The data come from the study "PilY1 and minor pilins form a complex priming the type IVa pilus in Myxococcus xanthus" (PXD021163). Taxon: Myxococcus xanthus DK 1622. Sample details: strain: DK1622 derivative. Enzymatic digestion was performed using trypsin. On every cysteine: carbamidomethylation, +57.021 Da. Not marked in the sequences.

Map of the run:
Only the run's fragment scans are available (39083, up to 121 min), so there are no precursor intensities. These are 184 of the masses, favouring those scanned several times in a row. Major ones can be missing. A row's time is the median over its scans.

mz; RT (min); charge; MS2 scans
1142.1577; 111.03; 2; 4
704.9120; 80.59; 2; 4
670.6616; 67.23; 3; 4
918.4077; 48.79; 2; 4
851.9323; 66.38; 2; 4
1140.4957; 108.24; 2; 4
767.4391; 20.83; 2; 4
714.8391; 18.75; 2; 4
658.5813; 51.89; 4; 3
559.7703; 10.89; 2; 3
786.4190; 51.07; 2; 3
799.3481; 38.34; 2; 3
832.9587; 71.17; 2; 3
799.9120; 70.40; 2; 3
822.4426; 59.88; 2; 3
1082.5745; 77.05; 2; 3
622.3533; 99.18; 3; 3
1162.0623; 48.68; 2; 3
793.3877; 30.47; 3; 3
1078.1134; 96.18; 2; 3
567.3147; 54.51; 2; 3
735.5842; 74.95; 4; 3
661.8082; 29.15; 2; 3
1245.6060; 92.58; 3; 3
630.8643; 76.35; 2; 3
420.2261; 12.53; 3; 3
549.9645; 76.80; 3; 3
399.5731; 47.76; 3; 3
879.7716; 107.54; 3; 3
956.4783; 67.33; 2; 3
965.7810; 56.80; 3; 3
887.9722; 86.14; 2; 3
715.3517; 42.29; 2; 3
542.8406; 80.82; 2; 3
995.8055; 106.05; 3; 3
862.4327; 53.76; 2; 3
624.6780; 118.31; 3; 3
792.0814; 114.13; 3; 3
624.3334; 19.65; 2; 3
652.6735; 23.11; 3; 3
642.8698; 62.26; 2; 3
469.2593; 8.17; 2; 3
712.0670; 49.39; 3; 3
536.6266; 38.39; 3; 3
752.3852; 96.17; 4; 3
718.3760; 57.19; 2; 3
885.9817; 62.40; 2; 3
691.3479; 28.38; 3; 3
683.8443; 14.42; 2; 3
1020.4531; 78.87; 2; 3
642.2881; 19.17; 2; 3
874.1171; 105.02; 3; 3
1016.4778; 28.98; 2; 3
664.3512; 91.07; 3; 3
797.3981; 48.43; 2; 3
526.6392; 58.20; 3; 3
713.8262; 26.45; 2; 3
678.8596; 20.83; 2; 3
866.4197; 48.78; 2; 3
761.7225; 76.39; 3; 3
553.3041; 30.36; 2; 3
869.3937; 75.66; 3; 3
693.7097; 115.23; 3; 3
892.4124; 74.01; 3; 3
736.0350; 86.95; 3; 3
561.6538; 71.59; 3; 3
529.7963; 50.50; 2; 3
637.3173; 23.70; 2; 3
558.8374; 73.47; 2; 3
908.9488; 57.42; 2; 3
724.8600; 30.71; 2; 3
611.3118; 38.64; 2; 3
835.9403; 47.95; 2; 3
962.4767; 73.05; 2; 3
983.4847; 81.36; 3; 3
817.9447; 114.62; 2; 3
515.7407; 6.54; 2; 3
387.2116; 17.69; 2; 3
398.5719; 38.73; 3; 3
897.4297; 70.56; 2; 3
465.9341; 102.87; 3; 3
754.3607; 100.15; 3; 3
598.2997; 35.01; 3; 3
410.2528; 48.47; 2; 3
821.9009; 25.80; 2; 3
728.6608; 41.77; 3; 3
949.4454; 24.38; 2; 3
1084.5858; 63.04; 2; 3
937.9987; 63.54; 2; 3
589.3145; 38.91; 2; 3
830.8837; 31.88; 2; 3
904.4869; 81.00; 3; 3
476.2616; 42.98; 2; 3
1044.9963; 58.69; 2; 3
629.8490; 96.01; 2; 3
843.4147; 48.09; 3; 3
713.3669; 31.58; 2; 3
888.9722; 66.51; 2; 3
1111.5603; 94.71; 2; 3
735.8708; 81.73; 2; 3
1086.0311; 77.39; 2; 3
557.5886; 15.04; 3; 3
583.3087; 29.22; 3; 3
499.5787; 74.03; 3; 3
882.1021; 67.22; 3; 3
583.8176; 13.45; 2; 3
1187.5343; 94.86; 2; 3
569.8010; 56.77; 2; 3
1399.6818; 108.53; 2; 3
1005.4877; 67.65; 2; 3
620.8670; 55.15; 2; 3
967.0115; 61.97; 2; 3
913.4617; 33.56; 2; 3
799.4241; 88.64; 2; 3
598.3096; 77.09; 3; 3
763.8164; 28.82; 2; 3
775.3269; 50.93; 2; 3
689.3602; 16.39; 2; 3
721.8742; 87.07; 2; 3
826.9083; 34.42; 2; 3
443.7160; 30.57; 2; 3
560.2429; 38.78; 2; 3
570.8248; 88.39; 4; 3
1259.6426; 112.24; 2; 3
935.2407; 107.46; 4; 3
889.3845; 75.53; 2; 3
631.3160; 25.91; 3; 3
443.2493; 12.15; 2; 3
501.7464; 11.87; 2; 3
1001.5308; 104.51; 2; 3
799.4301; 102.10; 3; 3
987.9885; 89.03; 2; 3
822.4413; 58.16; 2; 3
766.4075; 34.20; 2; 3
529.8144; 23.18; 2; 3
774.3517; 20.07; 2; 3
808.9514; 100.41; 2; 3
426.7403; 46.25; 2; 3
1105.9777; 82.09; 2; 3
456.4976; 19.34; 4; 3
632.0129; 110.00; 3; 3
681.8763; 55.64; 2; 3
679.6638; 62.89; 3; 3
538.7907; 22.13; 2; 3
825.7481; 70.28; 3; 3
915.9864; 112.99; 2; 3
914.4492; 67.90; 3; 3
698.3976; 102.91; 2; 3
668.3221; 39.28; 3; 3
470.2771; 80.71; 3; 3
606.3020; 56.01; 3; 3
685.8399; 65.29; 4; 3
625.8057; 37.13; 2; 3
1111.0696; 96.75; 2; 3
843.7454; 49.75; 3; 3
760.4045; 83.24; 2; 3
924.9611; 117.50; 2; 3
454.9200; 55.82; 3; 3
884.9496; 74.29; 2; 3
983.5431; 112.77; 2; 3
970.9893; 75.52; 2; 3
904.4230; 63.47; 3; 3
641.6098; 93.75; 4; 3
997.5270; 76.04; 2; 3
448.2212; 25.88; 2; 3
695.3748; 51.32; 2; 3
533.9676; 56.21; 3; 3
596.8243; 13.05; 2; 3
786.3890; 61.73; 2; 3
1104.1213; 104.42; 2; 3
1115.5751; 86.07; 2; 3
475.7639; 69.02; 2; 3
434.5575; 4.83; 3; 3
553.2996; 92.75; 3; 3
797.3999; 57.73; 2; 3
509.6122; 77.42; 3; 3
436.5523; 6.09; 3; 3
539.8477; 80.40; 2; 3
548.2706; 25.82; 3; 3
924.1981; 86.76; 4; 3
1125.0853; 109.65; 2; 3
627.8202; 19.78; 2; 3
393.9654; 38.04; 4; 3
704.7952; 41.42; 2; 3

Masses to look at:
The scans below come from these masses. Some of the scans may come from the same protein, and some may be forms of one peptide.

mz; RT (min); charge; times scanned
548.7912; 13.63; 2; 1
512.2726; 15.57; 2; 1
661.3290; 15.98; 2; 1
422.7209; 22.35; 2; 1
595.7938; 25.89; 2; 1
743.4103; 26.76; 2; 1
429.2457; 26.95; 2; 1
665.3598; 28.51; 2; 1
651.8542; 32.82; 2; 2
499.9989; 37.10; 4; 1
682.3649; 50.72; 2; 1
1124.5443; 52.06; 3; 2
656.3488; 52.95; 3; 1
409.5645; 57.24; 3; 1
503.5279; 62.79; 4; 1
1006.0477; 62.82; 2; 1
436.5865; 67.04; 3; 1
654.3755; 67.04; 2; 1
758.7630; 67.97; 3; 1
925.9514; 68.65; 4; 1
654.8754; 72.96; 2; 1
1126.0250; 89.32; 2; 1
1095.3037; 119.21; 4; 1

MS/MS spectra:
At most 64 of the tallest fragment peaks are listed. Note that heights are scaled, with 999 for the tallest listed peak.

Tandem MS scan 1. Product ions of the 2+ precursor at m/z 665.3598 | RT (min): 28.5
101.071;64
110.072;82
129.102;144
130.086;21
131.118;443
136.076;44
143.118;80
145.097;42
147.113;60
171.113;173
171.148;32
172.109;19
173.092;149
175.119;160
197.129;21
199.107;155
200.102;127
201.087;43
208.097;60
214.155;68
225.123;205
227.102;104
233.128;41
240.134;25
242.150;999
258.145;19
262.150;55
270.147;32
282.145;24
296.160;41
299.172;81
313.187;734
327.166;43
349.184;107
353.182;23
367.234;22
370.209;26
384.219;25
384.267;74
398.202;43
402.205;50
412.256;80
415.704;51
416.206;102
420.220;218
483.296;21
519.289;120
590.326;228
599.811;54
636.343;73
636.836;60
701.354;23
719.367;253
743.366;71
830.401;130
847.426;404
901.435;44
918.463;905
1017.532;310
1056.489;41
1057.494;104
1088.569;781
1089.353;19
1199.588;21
Top hit: LQAVAQEAVASSR - 0.99
Source protein: Sigma-54 dependent transcriptional regulator (MXAN_5680, Q1D0K5)
What each peak is:
y1: 175.119
y2: 262.150
y3: 349.184
y4: 420.220
y5: 519.289
y6: 590.326
y7: 719.367
y8: 847.426
y9: 918.463
y10: 1017.532
y11: 1088.569
b2: 242.150
b3: 313.187
b4: 412.256
b5: 483.296
y7-H2O: 701.354
y8-NH3: 830.401
y8-NH3²⁺: 415.704
y9-NH3: 901.435
y12-H2O²⁺: 599.811
b2-NH3: 225.123
b3-NH3: 296.160
a2: 214.155
internal AV-CO: 143.118
internal AV: 171.113
internal QA-CO: 172.109
internal EA-CO: 173.092
internal QA: 200.102
internal EA: 201.087
internal VAS-H2O: 240.134
internal VAS: 258.145
internal QAV: 299.172
internal QAVA: 370.209
imm(Q): 101.071

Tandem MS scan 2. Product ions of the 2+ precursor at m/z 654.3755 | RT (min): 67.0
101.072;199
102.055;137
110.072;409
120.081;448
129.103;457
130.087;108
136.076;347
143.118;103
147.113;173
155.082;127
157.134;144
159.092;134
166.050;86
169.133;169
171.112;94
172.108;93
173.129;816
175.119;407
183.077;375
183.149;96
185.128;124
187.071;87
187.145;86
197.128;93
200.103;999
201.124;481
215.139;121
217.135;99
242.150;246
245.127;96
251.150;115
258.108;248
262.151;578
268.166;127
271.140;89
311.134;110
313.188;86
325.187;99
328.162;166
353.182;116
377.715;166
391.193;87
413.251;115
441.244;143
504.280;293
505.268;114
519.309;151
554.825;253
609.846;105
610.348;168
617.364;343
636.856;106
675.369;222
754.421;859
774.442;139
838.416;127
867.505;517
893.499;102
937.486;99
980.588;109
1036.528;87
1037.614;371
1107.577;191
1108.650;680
Top hit: AQAGLLHLLESR - 0.99
Source protein: Sigma-54 dependent transcriptional regulator (MXAN_5680, Q1D0K5)
What each peak is:
y1: 175.119
y2: 262.151
y3: 391.193
y4: 504.280
y5: 617.364
y6: 754.421
y6²⁺: 377.715
y7: 867.505
y8: 980.588
y9: 1037.614
y9²⁺: 519.309
y10: 1108.650
y10²⁺: 554.825
b2: 200.103
b3: 271.140
b4: 328.162
b5: 441.244
y2-NH3: 245.127
y11-H2O²⁺: 609.846
y11-NH3²⁺: 610.348
b2-NH3: 183.077
b4-NH3: 311.134
a2: 172.108
a5: 413.251
internal GL-CO: 143.118
internal GL: 171.112
internal AGL: 242.150
internal LH: 251.150
imm(Q): 101.072
imm(E): 102.055
imm(H): 110.072

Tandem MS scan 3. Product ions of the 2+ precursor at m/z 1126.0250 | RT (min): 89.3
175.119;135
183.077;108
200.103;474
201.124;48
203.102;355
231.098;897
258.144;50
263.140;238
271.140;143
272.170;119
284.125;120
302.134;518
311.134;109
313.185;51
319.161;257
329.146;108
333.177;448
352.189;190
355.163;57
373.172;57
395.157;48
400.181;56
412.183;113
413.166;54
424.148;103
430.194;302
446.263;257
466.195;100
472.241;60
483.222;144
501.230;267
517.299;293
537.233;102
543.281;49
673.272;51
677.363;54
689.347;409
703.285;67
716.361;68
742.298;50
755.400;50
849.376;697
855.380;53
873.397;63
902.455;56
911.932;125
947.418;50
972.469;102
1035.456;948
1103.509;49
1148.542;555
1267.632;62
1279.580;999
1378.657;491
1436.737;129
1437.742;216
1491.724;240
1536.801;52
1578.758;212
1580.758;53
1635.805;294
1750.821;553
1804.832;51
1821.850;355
Top hit: TEAQAN(deam)GSLVMLWCGDALGEK - 0.99
Source protein: HTH HARE-type domain-containing protein (MXAN_4155, Q1D4U3)
What each peak is:
y3: 333.177
y4: 446.263
y5: 517.299
y7: 689.347
y8: 849.376
y9: 1035.456
y10: 1148.542
y11: 1279.580
y12: 1378.657
y13: 1491.724
y14: 1578.758
y15: 1635.805
y16: 1750.821
y17: 1821.850
b2: 231.098
b3: 302.134
b4: 430.194
b5: 501.230
b7: 673.272
b9: 873.397
b10: 972.469
b11: 1103.509
y2-H2O: 258.144
y17-NH3: 1804.832
b3-H2O: 284.125
b4-H2O: 412.183
b4-NH3: 413.166
b5-H2O: 483.222
b8-H2O: 742.298
b9-H2O: 855.380
a2: 203.102
internal AQ: 200.103
internal SL: 201.124
internal AQA: 271.140
internal EAQ-H2O: 311.134
internal EAQ: 329.146
internal N(deam)GSL: 373.172
internal EAQA: 400.181

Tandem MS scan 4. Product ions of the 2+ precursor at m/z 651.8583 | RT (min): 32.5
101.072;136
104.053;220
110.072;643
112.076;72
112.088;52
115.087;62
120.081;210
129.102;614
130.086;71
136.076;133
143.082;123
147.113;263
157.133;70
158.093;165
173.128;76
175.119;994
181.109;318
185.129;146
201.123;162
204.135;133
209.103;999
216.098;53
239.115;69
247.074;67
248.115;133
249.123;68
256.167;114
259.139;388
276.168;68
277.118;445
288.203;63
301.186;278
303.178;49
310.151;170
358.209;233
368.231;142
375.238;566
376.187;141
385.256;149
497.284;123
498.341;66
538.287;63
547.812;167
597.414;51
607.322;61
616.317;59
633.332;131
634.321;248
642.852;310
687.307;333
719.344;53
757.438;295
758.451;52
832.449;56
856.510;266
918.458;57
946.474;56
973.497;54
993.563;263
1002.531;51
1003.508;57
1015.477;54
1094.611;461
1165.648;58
Top hit: HATHVCVLPLR - 0.99
Source protein: Sigma-54 dependent transcriptional regulator (MXAN_5680, Q1D0K5)
What each peak is:
y1: 175.119
y2: 288.203
y3: 385.256
y4: 498.341
y5: 597.414
y6: 757.438
y7: 856.510
y8: 993.563
y8²⁺: 497.284
y9: 1094.611
y9²⁺: 547.812
y10: 1165.648
b2: 209.103
b3: 310.151
b8: 918.458
y1-NH3: 158.093
y3-NH3: 368.231
a2: 181.109
prec-H2O²⁺: 642.852
internal TH: 239.115
imm(H): 110.072
imm(R-NH3): 112.088

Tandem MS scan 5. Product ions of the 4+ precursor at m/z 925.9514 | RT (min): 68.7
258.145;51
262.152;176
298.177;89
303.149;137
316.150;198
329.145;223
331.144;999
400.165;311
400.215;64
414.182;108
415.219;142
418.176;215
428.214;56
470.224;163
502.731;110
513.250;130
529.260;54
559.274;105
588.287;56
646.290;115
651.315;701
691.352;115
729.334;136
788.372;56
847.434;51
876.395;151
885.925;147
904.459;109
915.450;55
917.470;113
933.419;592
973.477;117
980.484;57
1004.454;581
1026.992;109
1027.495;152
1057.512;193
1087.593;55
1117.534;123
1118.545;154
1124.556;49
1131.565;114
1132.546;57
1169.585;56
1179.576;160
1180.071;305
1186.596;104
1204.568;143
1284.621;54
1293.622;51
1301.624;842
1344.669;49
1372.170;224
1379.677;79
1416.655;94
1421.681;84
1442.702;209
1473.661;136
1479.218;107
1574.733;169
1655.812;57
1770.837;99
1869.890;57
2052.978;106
Top hit: CAVSIDVNVGTVQPHAPNAPVTGDPSLAGFNSHESR - 0.99
Source protein: Sigma-54 dependent transcriptional regulator (MXAN_5680, Q1D0K5)
What each peak is:
y2: 262.152
y6: 729.334
y7: 876.395
y8: 933.419
y9: 1004.454
y9²⁺: 502.731
y10: 1117.534
y10²⁺: 559.274
y11: 1204.568
y12: 1301.624
y12²⁺: 651.315
y13: 1416.655
y14: 1473.661
y15: 1574.733
y17: 1770.837
y17²⁺: 885.925
y20: 2052.978
y20²⁺: 1026.992
y23²⁺: 1179.576
y27²⁺: 1372.170
y28²⁺: 1421.681
y31³⁺: 1057.512
b3: 331.144
b4: 418.176
b6: 646.290
b33²⁺: 1655.812
b4-H2O: 400.165
b5-H2O: 513.250
a3: 303.149
internal AVS: 258.145
internal PVT: 298.177
internal SID: 316.150
internal DVN: 329.145
internal VSID: 415.219
internal DVNV: 428.214
internal PVTGD: 470.224
internal PHAPNA: 588.287
y20²⁺+i: 1027.495
y10+i: 1118.545
y23²⁺+i: 1180.071

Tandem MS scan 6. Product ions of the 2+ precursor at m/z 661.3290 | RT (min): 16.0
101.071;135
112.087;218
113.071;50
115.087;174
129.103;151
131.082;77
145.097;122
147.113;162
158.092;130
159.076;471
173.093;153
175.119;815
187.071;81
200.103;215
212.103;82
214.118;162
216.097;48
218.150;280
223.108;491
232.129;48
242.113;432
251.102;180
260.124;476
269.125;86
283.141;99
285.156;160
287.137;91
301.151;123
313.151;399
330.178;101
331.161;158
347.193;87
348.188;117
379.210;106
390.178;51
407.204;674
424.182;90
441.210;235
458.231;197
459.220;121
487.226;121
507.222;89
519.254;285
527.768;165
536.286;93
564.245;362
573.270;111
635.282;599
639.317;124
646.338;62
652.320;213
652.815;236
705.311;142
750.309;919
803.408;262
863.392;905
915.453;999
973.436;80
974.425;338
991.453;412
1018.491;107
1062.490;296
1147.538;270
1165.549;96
Top hit: SYRPLGEGTGER - 0.99
Source protein: Sigma-54 dependent transcriptional regulator (MXAN_5680, Q1D0K5)
What each peak is:
y1: 175.119
y5: 519.254
y7: 705.311
y9: 915.453
y9²⁺: 458.231
y10²⁺: 536.286
b2: 251.102
b3: 407.204
b7: 803.408
b10: 1018.491
b11: 1147.538
y1-NH3: 158.092
y2-NH3: 287.137
y10-NH3²⁺: 527.768
b3-NH3: 390.178
b4-NH3: 487.226
a2: 223.108
a3: 379.210
prec-H2O²⁺: 652.320
prec-NH3²⁺: 652.815
internal GTG: 216.097
imm(R-NH3): 112.087
Probable second peptide in the scan: TGTAQLDAGCEAK [z=2] - y1 147.113, b2 159.076, y2 218.150, b3 260.124, b4 331.161, y3 347.193, b5 459.220, y4 507.222, y5 564.245, y6 635.282, y7 750.309, y8 863.392, y9 991.453, y10 1062.490

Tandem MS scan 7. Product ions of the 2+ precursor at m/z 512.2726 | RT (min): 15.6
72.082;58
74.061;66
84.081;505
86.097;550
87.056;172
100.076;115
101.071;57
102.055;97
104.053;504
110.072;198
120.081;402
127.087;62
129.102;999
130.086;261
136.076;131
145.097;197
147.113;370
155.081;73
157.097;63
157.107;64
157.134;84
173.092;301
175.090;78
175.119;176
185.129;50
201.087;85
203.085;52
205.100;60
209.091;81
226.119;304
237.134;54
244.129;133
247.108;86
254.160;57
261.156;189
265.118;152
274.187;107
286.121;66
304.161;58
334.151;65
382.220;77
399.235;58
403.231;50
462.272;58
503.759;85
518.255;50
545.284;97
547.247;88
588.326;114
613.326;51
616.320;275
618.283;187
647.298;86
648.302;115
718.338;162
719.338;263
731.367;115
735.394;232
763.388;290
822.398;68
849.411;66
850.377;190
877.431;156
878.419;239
Top hit: RPQYAFNK - 0.99
Source protein: HTH HARE-type domain-containing protein (MXAN_4155, Q1D4U3)
What each peak is:
y1: 147.113
y2: 261.156
b2: 254.160
b3: 382.220
b4: 545.284
b5: 616.320
b6: 763.388
b7: 877.431
y1-H2O: 129.102
y1-NH3: 130.086
y2-NH3: 244.129
b2-NH3: 237.134
a5: 588.326
a6: 735.394
prec-NH3²⁺: 503.759
imm(K-NH3): 84.081
imm(N): 87.056
imm(Q): 101.071
imm(F): 120.081
imm(Y): 136.076
Probable second peptide in the scan: ATMAEDEVR [z=2] - b2 173.092, y1 175.119, y2 274.187, y3 403.231, y4 518.255, y5 647.298, y6 718.338

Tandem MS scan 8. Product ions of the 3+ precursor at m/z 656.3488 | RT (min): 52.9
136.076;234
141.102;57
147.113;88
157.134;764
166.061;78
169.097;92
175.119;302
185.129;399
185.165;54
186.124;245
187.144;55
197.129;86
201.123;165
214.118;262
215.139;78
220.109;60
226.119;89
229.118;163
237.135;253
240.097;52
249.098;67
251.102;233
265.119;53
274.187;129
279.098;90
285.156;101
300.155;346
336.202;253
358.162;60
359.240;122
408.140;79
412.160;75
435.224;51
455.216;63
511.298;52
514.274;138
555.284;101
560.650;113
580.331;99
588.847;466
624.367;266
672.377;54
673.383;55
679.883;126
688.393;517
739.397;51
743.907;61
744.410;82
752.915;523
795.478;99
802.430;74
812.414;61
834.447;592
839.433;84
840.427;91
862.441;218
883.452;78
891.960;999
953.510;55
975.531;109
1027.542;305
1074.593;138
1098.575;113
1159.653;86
Top hit: ALDYEQAPGARPLPEALR - 0.99
Source protein: Sigma-54 dependent transcriptional regulator (MXAN_5680, Q1D0K5)
What each peak is:
y1: 175.119
y3: 359.240
y7: 795.478
y11²⁺: 588.847
y12²⁺: 624.367
y13²⁺: 688.393
y14²⁺: 752.915
y15²⁺: 834.447
y16²⁺: 891.960
b2: 185.129
b3: 300.155
b16²⁺: 840.427
y11-NH3: 1159.653
y11-NH3²⁺: 580.331
y13-NH3²⁺: 679.883
y14-H2O²⁺: 743.907
y16-NH3²⁺: 883.452
a2: 157.134
internal AP-CO: 141.102
internal AP: 169.097
internal LD-CO: 201.123
internal APG: 226.119
internal LD: 229.118
internal DY-CO: 251.102
internal DY: 279.098
internal DYE: 408.140
imm(Y): 136.076
y14-H2O²⁺+i: 744.410

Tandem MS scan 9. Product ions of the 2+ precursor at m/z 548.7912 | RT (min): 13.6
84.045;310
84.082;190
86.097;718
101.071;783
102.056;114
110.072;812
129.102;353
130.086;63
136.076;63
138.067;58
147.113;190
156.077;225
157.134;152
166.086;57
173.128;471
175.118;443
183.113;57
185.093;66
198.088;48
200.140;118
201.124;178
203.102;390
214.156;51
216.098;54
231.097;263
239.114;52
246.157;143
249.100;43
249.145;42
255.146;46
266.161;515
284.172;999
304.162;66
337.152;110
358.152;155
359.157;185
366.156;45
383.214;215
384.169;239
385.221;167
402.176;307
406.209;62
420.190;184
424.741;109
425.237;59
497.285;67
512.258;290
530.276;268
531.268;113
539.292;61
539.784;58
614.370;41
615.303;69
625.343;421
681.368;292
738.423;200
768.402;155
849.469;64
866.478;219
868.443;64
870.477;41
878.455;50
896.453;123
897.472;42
Top hit: TEQIIEHAR - 0.99
Source protein: HTH HARE-type domain-containing protein (MXAN_4155, Q1D4U3)
What each peak is:
y1: 175.118
y2: 246.157
y3: 383.214
y4: 512.258
y5: 625.343
y6: 738.423
y7: 866.478
b2: 231.097
b3: 359.157
y7-NH3: 849.469
y7-H2O²⁺: 424.741
y7-NH3²⁺: 425.237
a2: 203.102
prec-H2O²⁺: 539.784
imm(E-H2O): 84.045
imm(L/I): 86.097
imm(Q): 101.071
imm(E): 102.056
imm(H): 110.072

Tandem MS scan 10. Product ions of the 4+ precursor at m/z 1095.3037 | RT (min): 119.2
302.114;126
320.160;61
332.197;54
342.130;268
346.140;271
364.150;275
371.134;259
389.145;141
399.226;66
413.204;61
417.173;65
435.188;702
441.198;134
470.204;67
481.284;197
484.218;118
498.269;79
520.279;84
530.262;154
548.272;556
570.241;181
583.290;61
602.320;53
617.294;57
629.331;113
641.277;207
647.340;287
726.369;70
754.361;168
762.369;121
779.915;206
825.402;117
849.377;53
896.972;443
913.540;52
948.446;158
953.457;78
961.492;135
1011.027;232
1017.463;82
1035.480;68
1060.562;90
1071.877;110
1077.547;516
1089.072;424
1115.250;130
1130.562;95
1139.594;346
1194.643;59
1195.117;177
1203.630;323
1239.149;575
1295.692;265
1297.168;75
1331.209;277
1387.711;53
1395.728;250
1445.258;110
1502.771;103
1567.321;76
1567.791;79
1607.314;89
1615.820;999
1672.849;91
Top hit: DTFALVDWSIPEDVEALAQTGVVEPHPEEELPPLRPPER - 0.99
Source protein: HTH HARE-type domain-containing protein (MXAN_4155, Q1D4U3)
What each peak is:
y4: 498.269
y8²⁺: 481.284
y13²⁺: 779.915
y13³⁺: 520.279
y15²⁺: 896.972
y16²⁺: 961.492
y17²⁺: 1011.027
y18²⁺: 1060.562
y19²⁺: 1089.072
y20²⁺: 1139.594
y21²⁺: 1203.630
y22²⁺: 1239.149
y23²⁺: 1295.692
y24²⁺: 1331.209
y25²⁺: 1395.728
y26²⁺: 1445.258
y27²⁺: 1502.771
y29²⁺: 1615.820
y29³⁺: 1077.547
y30³⁺: 1115.250
b3: 364.150
b4: 435.188
b5: 548.272
b6: 647.340
b7: 762.369
b8: 948.446
b9: 1035.480
y21-NH3²⁺: 1195.117
y29-NH3²⁺: 1607.314
b3-H2O: 346.140
b4-H2O: 417.173
b5-H2O: 530.262
b6-H2O: 629.331
b9-H2O: 1017.463
b10-H2O: 1130.562
internal DW: 302.114
internal TFA: 320.160
internal FAL: 332.197
internal PED: 342.130
internal DWS-H2O: 371.134
internal DWS: 389.145
internal ALVD: 399.226
internal PEDV: 441.198
internal PEDVE: 570.241
internal PEDVEA: 641.277

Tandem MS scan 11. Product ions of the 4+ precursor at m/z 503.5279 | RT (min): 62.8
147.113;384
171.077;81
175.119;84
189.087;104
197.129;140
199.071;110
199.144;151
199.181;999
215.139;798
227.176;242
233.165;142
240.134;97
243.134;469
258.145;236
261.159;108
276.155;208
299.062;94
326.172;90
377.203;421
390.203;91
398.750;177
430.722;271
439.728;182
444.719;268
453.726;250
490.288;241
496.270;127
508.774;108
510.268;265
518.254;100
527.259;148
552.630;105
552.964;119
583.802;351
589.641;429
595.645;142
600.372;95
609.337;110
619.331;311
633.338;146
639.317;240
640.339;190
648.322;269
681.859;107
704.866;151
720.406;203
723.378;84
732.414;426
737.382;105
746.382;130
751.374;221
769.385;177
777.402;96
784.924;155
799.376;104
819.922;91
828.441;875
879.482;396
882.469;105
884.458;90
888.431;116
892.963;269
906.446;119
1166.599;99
Top hit: ILESEGRPLHFLEITEK - 0.99
Source protein: HTH HARE-type domain-containing protein (MXAN_4155, Q1D4U3)
What each peak is:
y1: 147.113
y2: 276.155
y3: 377.203
y4: 490.288
y5: 619.331
y6: 732.414
y7: 879.482
y8²⁺: 508.774
y12²⁺: 720.406
y13²⁺: 784.924
y14²⁺: 828.441
y14³⁺: 552.630
y15²⁺: 892.963
y15³⁺: 595.645
y16³⁺: 633.338
b2: 227.176
b8: 882.469
b11²⁺: 640.339
y2-H2O: 258.145
y14-NH3²⁺: 819.922
y15-NH3²⁺: 884.458
a2: 199.181
internal IT-H2O: 197.129
internal IT: 215.139
internal FL-CO: 233.165
internal LE: 243.134
internal FL: 261.159
internal FLE: 390.203
internal HFLE: 527.259
y14³⁺+i: 552.964

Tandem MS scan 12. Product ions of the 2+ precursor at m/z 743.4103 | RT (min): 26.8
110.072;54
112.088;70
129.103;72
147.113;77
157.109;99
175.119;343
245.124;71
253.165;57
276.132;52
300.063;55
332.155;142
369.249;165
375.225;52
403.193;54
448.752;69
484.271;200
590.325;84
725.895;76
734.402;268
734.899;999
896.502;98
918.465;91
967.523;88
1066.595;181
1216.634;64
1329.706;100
Relative to scan 1, this peptide measures about 156.10 Da heavier. The peaks in common include scan 1's y1, y6 and y9.
Top hit: RLQAVAQEAVASSR - 0.99
Source protein: Sigma-54 dependent transcriptional regulator (MXAN_5680, Q1D0K5)
What each peak is:
y1: 175.119
y6: 590.325
y9: 918.465
y12: 1216.634
y13: 1329.706
b8: 896.502
b8²⁺: 448.752
b9: 967.523
b9²⁺: 484.271
b10: 1066.595
y1-H2O: 157.109
y2-NH3: 245.124
y3-NH3: 332.155
y4-NH3: 403.193
b2-NH3: 253.165
b7-H2O²⁺: 375.225
prec-H2O²⁺: 734.402
prec-NH3²⁺: 734.899
imm(R-NH3): 112.088

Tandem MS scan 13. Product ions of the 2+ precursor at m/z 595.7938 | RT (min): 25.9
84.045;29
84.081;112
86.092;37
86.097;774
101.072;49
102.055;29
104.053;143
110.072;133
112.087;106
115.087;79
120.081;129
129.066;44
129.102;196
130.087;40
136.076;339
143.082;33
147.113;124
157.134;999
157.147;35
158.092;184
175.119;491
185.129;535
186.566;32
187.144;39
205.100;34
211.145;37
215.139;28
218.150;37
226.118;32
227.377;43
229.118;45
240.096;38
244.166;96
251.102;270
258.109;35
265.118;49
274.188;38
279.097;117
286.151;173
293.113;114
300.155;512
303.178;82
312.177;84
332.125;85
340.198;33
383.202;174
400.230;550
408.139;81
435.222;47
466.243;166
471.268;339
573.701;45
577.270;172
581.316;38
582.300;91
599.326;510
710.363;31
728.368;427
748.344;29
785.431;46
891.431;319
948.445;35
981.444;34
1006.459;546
Compared with scan 8, the neutral mass is about 776.45 Da lighter. The peaks in common include scan 8's b2, b3 and y1.
Top hit: ALDYEQAPGAR - 0.99
Source protein: Sigma-54 dependent transcriptional regulator (MXAN_5680, Q1D0K5)
What each peak is:
y1: 175.119
y3: 303.178
y4: 400.230
y5: 471.268
y6: 599.326
y7: 728.368
y8: 891.431
y9: 1006.459
b2: 185.129
b3: 300.155
y1-NH3: 158.092
y3-NH3: 286.151
y4-NH3: 383.202
y6-NH3: 582.300
y7-H2O: 710.363
a2: 157.134
internal GA: 129.066
internal APG: 226.118
internal LD: 229.118
internal EQ-H2O: 240.096
internal DY-CO: 251.102
internal EQ: 258.109
internal YE-CO: 265.118
internal DY: 279.097
internal YE: 293.113
internal DYE: 408.139
imm(E-H2O): 84.045
imm(L/I): 86.097
imm(Q): 101.072
imm(E): 102.055
imm(R-NH3): 112.087
imm(Y): 136.076

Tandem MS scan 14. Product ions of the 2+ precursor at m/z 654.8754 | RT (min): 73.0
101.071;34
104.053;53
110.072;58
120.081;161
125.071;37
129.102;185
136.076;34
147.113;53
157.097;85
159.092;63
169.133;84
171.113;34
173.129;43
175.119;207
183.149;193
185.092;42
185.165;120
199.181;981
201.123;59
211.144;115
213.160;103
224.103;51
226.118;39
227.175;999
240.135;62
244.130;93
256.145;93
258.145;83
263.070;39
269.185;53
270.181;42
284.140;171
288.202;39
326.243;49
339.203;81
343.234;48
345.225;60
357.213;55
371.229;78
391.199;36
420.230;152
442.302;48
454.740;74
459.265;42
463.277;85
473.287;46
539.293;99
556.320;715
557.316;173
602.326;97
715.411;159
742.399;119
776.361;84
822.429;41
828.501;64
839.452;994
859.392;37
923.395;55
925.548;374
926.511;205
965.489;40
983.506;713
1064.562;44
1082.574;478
Top hit: LLVGSPWPGNLR - 0.99
Source protein: Sigma-54 dependent transcriptional regulator (MXAN_5680, Q1D0K5)
What each peak is:
y1: 175.119
y2: 288.202
y4: 459.265
y5: 556.320
y6: 742.399
y7: 839.452
y7²⁺: 420.230
y9: 983.506
y10: 1082.574
b2: 227.175
b3: 326.243
y5-NH3: 539.293
y7-NH3: 822.429
y8-H2O²⁺: 454.740
y9-H2O: 965.489
y10-H2O: 1064.562
a2: 199.181
internal VG-CO: 129.102
internal VG: 157.097
internal SP: 185.092
internal LV-CO: 185.165
internal LV: 213.160
internal VGS-H2O: 226.118
internal VGS: 244.130
internal PW-CO: 256.145
internal LVG: 270.181
internal PW: 284.140
internal LVGS: 357.213
imm(W): 159.092

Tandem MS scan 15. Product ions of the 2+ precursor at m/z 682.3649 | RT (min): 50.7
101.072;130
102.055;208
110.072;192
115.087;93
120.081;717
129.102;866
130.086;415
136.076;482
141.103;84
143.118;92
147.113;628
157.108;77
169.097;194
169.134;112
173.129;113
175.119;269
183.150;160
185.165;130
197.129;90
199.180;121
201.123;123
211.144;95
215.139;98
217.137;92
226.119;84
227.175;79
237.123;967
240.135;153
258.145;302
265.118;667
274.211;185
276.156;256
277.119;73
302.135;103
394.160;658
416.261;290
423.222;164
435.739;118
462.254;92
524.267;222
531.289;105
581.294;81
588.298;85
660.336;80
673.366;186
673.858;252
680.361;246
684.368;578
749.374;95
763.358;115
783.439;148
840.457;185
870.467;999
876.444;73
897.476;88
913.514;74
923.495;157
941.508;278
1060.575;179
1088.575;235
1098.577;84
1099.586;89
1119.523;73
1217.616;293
Top hit: RLGELDVGTFEK - 0.99
Source protein: HTH HARE-type domain-containing protein (MXAN_4155, Q1D4U3)
What each peak is:
y1: 147.113
y2: 276.156
y3: 423.222
y4: 524.267
y5: 581.294
y6: 680.361
b6: 684.368
b7: 783.439
b8: 840.457
b9: 941.508
b10: 1088.575
b11: 1217.616
y1-H2O: 129.102
y1-NH3: 130.086
y2-H2O: 258.145
b9-H2O: 923.495
b9-H2O²⁺: 462.254
a9: 913.514
a10: 1060.575
prec-H2O²⁺: 673.366
imm(E): 102.055
imm(F): 120.081

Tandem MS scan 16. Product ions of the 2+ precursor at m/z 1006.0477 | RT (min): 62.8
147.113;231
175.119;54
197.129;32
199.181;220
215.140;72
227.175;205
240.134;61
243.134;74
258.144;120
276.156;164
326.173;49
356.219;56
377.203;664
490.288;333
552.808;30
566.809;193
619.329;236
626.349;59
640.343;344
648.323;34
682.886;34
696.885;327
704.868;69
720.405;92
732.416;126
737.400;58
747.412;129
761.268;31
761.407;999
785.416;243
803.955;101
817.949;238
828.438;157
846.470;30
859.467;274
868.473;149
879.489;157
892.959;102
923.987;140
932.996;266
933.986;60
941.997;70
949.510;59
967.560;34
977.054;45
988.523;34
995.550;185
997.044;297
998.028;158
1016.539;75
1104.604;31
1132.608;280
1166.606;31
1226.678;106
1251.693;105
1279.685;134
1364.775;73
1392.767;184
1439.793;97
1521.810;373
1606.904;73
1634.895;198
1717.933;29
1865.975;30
Same neutral mass as scan 11, at another charge and at about the same time. The peaks in common include that scan's y3, y4, y5, y6, y7, y12²⁺, y14²⁺ and y15²⁺.
Top hit: ILESEGRPLHFLEITEK - 0.99
Source protein: HTH HARE-type domain-containing protein (MXAN_4155, Q1D4U3)
What each peak is:
y1: 147.113
y2: 276.156
y3: 377.203
y4: 490.288
y5: 619.329
y6: 732.416
y7: 879.489
y8: 1016.539
y10: 1226.678
y12: 1439.793
y12²⁺: 720.405
y14²⁺: 828.438
y15²⁺: 892.959
y16²⁺: 949.510
b2: 227.175
b3: 356.219
b7: 785.416
b9: 995.550
b10: 1132.608
b10²⁺: 566.809
b11: 1279.685
b11²⁺: 640.343
b12: 1392.767
b12²⁺: 696.885
b13: 1521.810
b13²⁺: 761.407
b14: 1634.895
b14²⁺: 817.949
b15²⁺: 868.473
b16²⁺: 932.996
y2-H2O: 258.144
y11-H2O: 1364.775
y11-H2O²⁺: 682.886
b15-H2O: 1717.933
b15-H2O²⁺: 859.467
b16-H2O²⁺: 923.987
a2: 199.181
a9: 967.560
a14: 1606.904
prec-H2O²⁺: 997.044
internal IT-H2O: 197.129
internal IT: 215.140
internal LE: 243.134
internal PLHFLE: 737.400

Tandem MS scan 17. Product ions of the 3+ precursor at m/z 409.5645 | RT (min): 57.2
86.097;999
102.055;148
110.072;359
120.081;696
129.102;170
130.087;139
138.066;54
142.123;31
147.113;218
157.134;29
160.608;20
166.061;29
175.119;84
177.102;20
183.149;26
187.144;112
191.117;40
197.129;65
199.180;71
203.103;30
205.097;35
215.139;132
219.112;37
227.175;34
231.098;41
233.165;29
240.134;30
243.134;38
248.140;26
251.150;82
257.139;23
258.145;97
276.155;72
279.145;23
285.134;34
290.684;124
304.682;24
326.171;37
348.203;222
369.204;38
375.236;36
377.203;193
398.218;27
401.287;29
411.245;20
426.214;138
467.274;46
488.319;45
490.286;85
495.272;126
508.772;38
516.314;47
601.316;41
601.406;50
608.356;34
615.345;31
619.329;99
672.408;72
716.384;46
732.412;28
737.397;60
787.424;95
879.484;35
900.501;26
Relative to scan 16, the neutral mass is about 784.41 Da lighter. Recurring here: that scan's y1, y2, y3, y4, y5, y6 and y7. Moved by the same mass, divided by the ion's charge: scan 16's b10 to 348.203 (b3 here), b11 to 495.272 (b4 here), b11²⁺ to 248.140 (b4²⁺ here), b12 to 608.356 (b5 here), b12²⁺ to 304.682 (b5²⁺ here).
Top hit: PLHFLEITEK - 0.99
Source protein: HTH HARE-type domain-containing protein (MXAN_4155, Q1D4U3)
What each peak is:
y1: 147.113
y2: 276.155
y3: 377.203
y4: 490.286
y5: 619.329
y6: 732.412
y7: 879.484
y8²⁺: 508.772
b3: 348.203
b4: 495.272
b4²⁺: 248.140
b5: 608.356
b5²⁺: 304.682
b6: 737.397
b6²⁺: 369.204
y1-H2O: 129.102
y1-NH3: 130.087
y2-H2O: 258.145
y5-H2O: 601.316
a2: 183.149
a4: 467.274
internal IT-CO: 187.144
internal IT-H2O: 197.129
internal TE-CO: 203.103
internal IT: 215.139
internal TE: 231.098
internal LE: 243.134
internal LH: 251.150
internal HF-CO: 257.139
internal HF: 285.134
internal LHF: 398.218
imm(L/I): 86.097
imm(E): 102.055
imm(H): 110.072
imm(F): 120.081

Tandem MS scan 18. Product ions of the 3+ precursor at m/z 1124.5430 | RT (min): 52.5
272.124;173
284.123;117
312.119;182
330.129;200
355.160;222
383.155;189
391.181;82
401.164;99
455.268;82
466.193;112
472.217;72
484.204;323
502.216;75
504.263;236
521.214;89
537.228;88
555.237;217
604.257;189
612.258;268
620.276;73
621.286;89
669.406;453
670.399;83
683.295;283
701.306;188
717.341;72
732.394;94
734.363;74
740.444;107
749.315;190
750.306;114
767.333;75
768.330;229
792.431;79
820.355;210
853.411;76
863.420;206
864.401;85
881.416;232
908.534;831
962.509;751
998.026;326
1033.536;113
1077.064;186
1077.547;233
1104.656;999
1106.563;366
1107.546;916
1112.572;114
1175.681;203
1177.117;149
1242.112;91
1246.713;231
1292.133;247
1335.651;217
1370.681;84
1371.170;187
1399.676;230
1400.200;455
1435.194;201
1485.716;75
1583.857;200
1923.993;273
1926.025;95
Top hit: EAEATAGASTEEASAAPAGDAHEAAPVPAAPVLQGR with an M+1 precursor - 0.99
Source protein: HTH HARE-type domain-containing protein (MXAN_4155, Q1D4U3)
What each peak is:
y6: 669.406
y7: 740.444
y9: 908.534
y11: 1104.656
y12: 1175.681
y13: 1246.713
y16: 1583.857
y16²⁺: 792.431
y20: 1923.993
y20²⁺: 962.509
y21²⁺: 998.026
y22²⁺: 1033.536
y23²⁺: 1077.064
y24²⁺: 1112.572
y25²⁺: 1177.117
y27²⁺: 1292.133
y28²⁺: 1335.651
y29²⁺: 1371.170
y30²⁺: 1399.676
y31²⁺: 1435.194
y32²⁺: 1485.716
b3: 330.129
b4: 401.164
b5: 502.216
b8: 701.306
y4-H2O: 455.268
b3-H2O: 312.119
b4-H2O: 383.155
b5-H2O: 484.204
b6-H2O: 555.237
b7-H2O: 612.258
b8-H2O: 683.295
internal AEA: 272.124

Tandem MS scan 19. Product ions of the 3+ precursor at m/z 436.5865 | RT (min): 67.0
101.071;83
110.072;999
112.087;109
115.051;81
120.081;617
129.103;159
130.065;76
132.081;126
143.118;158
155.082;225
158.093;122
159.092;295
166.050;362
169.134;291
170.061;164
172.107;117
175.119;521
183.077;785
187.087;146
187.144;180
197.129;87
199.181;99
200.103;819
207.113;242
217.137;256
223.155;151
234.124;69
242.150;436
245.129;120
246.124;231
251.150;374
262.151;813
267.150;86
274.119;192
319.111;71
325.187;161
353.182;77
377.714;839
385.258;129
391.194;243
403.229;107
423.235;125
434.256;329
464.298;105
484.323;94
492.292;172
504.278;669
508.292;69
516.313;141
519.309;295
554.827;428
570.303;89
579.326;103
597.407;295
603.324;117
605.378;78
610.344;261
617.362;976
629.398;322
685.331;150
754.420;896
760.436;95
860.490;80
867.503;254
Same neutral mass as scan 2, at another charge and at about the same time. The peaks in common include that scan's y3, y4, y5, y6, y6²⁺, y7, y9²⁺ and y10²⁺.
Top hit: AQAGLLHLLESR - 0.99
Source protein: Sigma-54 dependent transcriptional regulator (MXAN_5680, Q1D0K5)
What each peak is:
y1: 175.119
y2: 262.151
y3: 391.194
y4: 504.278
y5: 617.362
y6: 754.420
y6²⁺: 377.714
y7: 867.503
y7²⁺: 434.256
y9²⁺: 519.309
y10²⁺: 554.827
b2: 200.103
y1-NH3: 158.093
y11-NH3²⁺: 610.344
b2-NH3: 183.077
b5-H2O: 423.235
a2: 172.107
internal LH-CO: 223.155
internal AGL: 242.150
internal LH: 251.150
imm(Q): 101.071
imm(H): 110.072
imm(R-NH3): 112.087

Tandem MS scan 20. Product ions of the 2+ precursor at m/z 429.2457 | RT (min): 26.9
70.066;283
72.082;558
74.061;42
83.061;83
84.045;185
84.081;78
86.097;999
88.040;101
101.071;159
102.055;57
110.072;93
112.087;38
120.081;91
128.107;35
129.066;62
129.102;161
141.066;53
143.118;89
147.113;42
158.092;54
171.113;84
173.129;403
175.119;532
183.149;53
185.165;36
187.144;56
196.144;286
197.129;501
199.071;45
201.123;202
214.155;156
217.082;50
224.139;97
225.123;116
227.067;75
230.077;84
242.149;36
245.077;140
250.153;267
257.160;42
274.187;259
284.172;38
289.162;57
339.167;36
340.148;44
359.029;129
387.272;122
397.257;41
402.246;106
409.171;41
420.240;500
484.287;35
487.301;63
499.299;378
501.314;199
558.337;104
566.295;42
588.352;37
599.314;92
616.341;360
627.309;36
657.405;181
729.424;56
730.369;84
Top hit: QLDNIVR - 0.99
Source protein: Sigma-54 dependent transcriptional regulator (MXAN_5680, Q1D0K5)
What each peak is:
y1: 175.119
y2: 274.187
y3: 387.272
y4: 501.314
y5: 616.341
y6: 729.424
b2: 242.149
y1-NH3: 158.092
y2-NH3: 257.160
y4-NH3: 484.287
y5-NH3: 599.314
b2-H2O: 224.139
b2-NH3: 225.123
b3-H2O: 339.167
b3-NH3: 340.148
b5-H2O: 566.295
a1: 101.071
a2: 214.155
prec-H2O²⁺: 420.240
internal DN: 230.077
imm(V): 72.082
imm(Q-NH3): 84.045
imm(L/I): 86.097
imm(D): 88.040
imm(R-NH3): 112.087

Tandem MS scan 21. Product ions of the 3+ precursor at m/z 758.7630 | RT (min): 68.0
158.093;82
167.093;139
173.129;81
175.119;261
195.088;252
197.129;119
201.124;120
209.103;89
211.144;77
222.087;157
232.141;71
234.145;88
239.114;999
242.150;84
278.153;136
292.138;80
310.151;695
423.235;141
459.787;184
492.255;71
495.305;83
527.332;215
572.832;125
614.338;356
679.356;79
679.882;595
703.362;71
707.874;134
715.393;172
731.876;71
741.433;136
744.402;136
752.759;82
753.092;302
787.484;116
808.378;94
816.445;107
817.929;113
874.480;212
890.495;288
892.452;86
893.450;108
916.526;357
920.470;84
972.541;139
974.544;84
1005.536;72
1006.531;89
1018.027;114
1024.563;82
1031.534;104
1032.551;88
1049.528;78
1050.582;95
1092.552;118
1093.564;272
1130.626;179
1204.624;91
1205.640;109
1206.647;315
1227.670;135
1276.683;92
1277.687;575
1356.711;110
Top hit: LPQRPVARPEVDEFLPVVGR - 0.99
Source protein: Sigma-54 dependent transcriptional regulator (MXAN_5680, Q1D0K5)
What each peak is:
y1: 175.119
y2: 232.141
y5: 527.332
y7: 787.484
y8: 916.526
y10: 1130.626
y12: 1356.711
y16²⁺: 890.495
b2: 211.144
b4: 495.305
b8²⁺: 459.787
b10²⁺: 572.832
b12²⁺: 679.882
b13²⁺: 744.402
b14²⁺: 817.929
b15²⁺: 874.480
b17²⁺: 972.541
b19²⁺: 1050.582
y1-NH3: 158.093
prec-H2O³⁺: 752.759
prec-NH3³⁺: 753.092

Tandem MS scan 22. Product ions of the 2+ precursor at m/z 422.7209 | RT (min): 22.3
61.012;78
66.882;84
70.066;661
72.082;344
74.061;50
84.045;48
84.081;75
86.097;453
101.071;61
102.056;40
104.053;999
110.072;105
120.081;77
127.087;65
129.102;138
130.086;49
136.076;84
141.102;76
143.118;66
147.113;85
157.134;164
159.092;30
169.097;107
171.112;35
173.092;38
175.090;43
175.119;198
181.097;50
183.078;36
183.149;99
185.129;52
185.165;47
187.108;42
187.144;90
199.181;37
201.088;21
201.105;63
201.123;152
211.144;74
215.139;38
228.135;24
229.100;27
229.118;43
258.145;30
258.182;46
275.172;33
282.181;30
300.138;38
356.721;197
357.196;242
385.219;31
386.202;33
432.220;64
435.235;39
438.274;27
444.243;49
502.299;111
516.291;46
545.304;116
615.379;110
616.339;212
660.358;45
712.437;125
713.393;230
Top hit: MPALQER - 0.98
Source protein: Sigma-54 dependent transcriptional regulator (MXAN_5680, Q1D0K5)
What each peak is:
y1: 175.119
y3: 432.220
y4: 545.304
y5: 616.339
y6: 713.393
y6²⁺: 357.196
b2: 229.100
b3: 300.138
a2: 201.105
internal PA-CO: 141.102
internal AL-CO: 157.134
internal PA: 169.097
internal AL: 185.129
internal PAL: 282.181
imm(P): 70.066
imm(E-H2O): 84.045
imm(L/I): 86.097
imm(Q): 101.071
imm(E): 102.056
imm(M): 104.053

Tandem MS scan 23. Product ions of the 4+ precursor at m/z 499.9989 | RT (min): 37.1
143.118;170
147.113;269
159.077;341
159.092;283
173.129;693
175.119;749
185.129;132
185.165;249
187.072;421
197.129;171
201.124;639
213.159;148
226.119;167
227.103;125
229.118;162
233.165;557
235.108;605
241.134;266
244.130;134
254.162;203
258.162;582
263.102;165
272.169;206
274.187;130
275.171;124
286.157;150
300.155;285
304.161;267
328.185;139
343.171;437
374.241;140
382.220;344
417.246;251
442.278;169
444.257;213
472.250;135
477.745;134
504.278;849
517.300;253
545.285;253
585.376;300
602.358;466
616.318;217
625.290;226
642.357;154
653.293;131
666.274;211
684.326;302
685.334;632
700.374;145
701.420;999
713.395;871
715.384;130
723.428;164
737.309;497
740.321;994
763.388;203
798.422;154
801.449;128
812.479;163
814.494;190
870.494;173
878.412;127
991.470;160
Against scan 7, this peptide measures about 973.44 Da heavier. The peaks in common include that scan's b2, b3, b4, b5 and b6.
Top hit: RPQYAFN(deam)KDSGEVSLER - 0.98
Source protein: HTH HARE-type domain-containing protein (MXAN_4155, Q1D4U3)
What each peak is:
y1: 175.119
y2: 304.161
y3: 417.246
y4: 504.278
y9: 991.470
b2: 254.162
b3: 382.220
b4: 545.285
b5: 616.318
b6: 763.388
b7: 878.412
y4-NH3²⁺: 244.130

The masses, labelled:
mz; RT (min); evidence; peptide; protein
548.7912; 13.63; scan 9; TEQIIEHAR; HTH HARE-type domain-containing protein (Q1D4U3)
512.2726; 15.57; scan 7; RPQYAFNK; HTH HARE-type domain-containing protein (Q1D4U3)
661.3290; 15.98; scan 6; SYRPLGEGTGER; Sigma-54 dependent transcriptional regulator (Q1D0K5)
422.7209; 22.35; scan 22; MPALQER; Sigma-54 dependent transcriptional regulator (Q1D0K5)
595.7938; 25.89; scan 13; ALDYEQAPGAR; Sigma-54 dependent transcriptional regulator (Q1D0K5)
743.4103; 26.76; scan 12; RLQAVAQEAVASSR; Sigma-54 dependent transcriptional regulator (Q1D0K5)
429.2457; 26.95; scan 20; QLDNIVR; Sigma-54 dependent transcriptional regulator (Q1D0K5)
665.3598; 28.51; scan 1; LQAVAQEAVASSR; Sigma-54 dependent transcriptional regulator (Q1D0K5)
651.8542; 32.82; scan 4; HATHVCVLPLR; Sigma-54 dependent transcriptional regulator (Q1D0K5)
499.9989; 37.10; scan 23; RPQYAFN(deam)KDSGEVSLER; HTH HARE-type domain-containing protein (Q1D4U3)
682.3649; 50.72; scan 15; RLGELDVGTFEK; HTH HARE-type domain-containing protein (Q1D4U3)
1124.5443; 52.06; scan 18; EAEATAGASTEEASAAPAGDAHEAAPVPAAPVLQGR with an M+1 precursor; HTH HARE-type domain-containing protein (Q1D4U3)
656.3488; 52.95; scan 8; ALDYEQAPGARPLPEALR; Sigma-54 dependent transcriptional regulator (Q1D0K5)
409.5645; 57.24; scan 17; PLHFLEITEK; HTH HARE-type domain-containing protein (Q1D4U3)
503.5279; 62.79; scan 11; ILESEGRPLHFLEITEK; HTH HARE-type domain-containing protein (Q1D4U3)
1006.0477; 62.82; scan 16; ILESEGRPLHFLEITEK; HTH HARE-type domain-containing protein (Q1D4U3)
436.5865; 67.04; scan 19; AQAGLLHLLESR; Sigma-54 dependent transcriptional regulator (Q1D0K5)
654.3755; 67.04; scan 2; AQAGLLHLLESR; Sigma-54 dependent transcriptional regulator (Q1D0K5)
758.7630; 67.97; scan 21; LPQRPVARPEVDEFLPVVGR; Sigma-54 dependent transcriptional regulator (Q1D0K5)
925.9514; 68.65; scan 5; CAVSIDVNVGTVQPHAPNAPVTGDPSLAGFNSHESR; Sigma-54 dependent transcriptional regulator (Q1D0K5)
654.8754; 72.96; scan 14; LLVGSPWPGNLR; Sigma-54 dependent transcriptional regulator (Q1D0K5)
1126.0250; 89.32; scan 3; TEAQAN(deam)GSLVMLWCGDALGEK; HTH HARE-type domain-containing protein (Q1D4U3)
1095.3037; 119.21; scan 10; DTFALVDWSIPEDVEALAQTGVVEPHPEEELPPLRPPER; HTH HARE-type domain-containing protein (Q1D4U3)

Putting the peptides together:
- Scans 1, 2, 4, 5, 6, 8, 12, 13, 14, 19, 20, 21 and 22: 12 peptides of Sigma-54 dependent transcriptional regulator (MXAN_5680, Q1D0K5). These scans cover residues 121-134, 191-226, 233-243, 290-309, 412-435, 473-479, 513-531 and 558-575 of its 667 residues.
- Scans 3, 7, 9, 10, 11, 15, 16, 17, 18 and 23: 9 peptides of HTH HARE-type domain-containing protein (MXAN_4155, Q1D4U3). These scans cover residues 10-26, 66-104, 159-167, 198-214, 282-293, 377-397 and 479-514 of its 807 residues.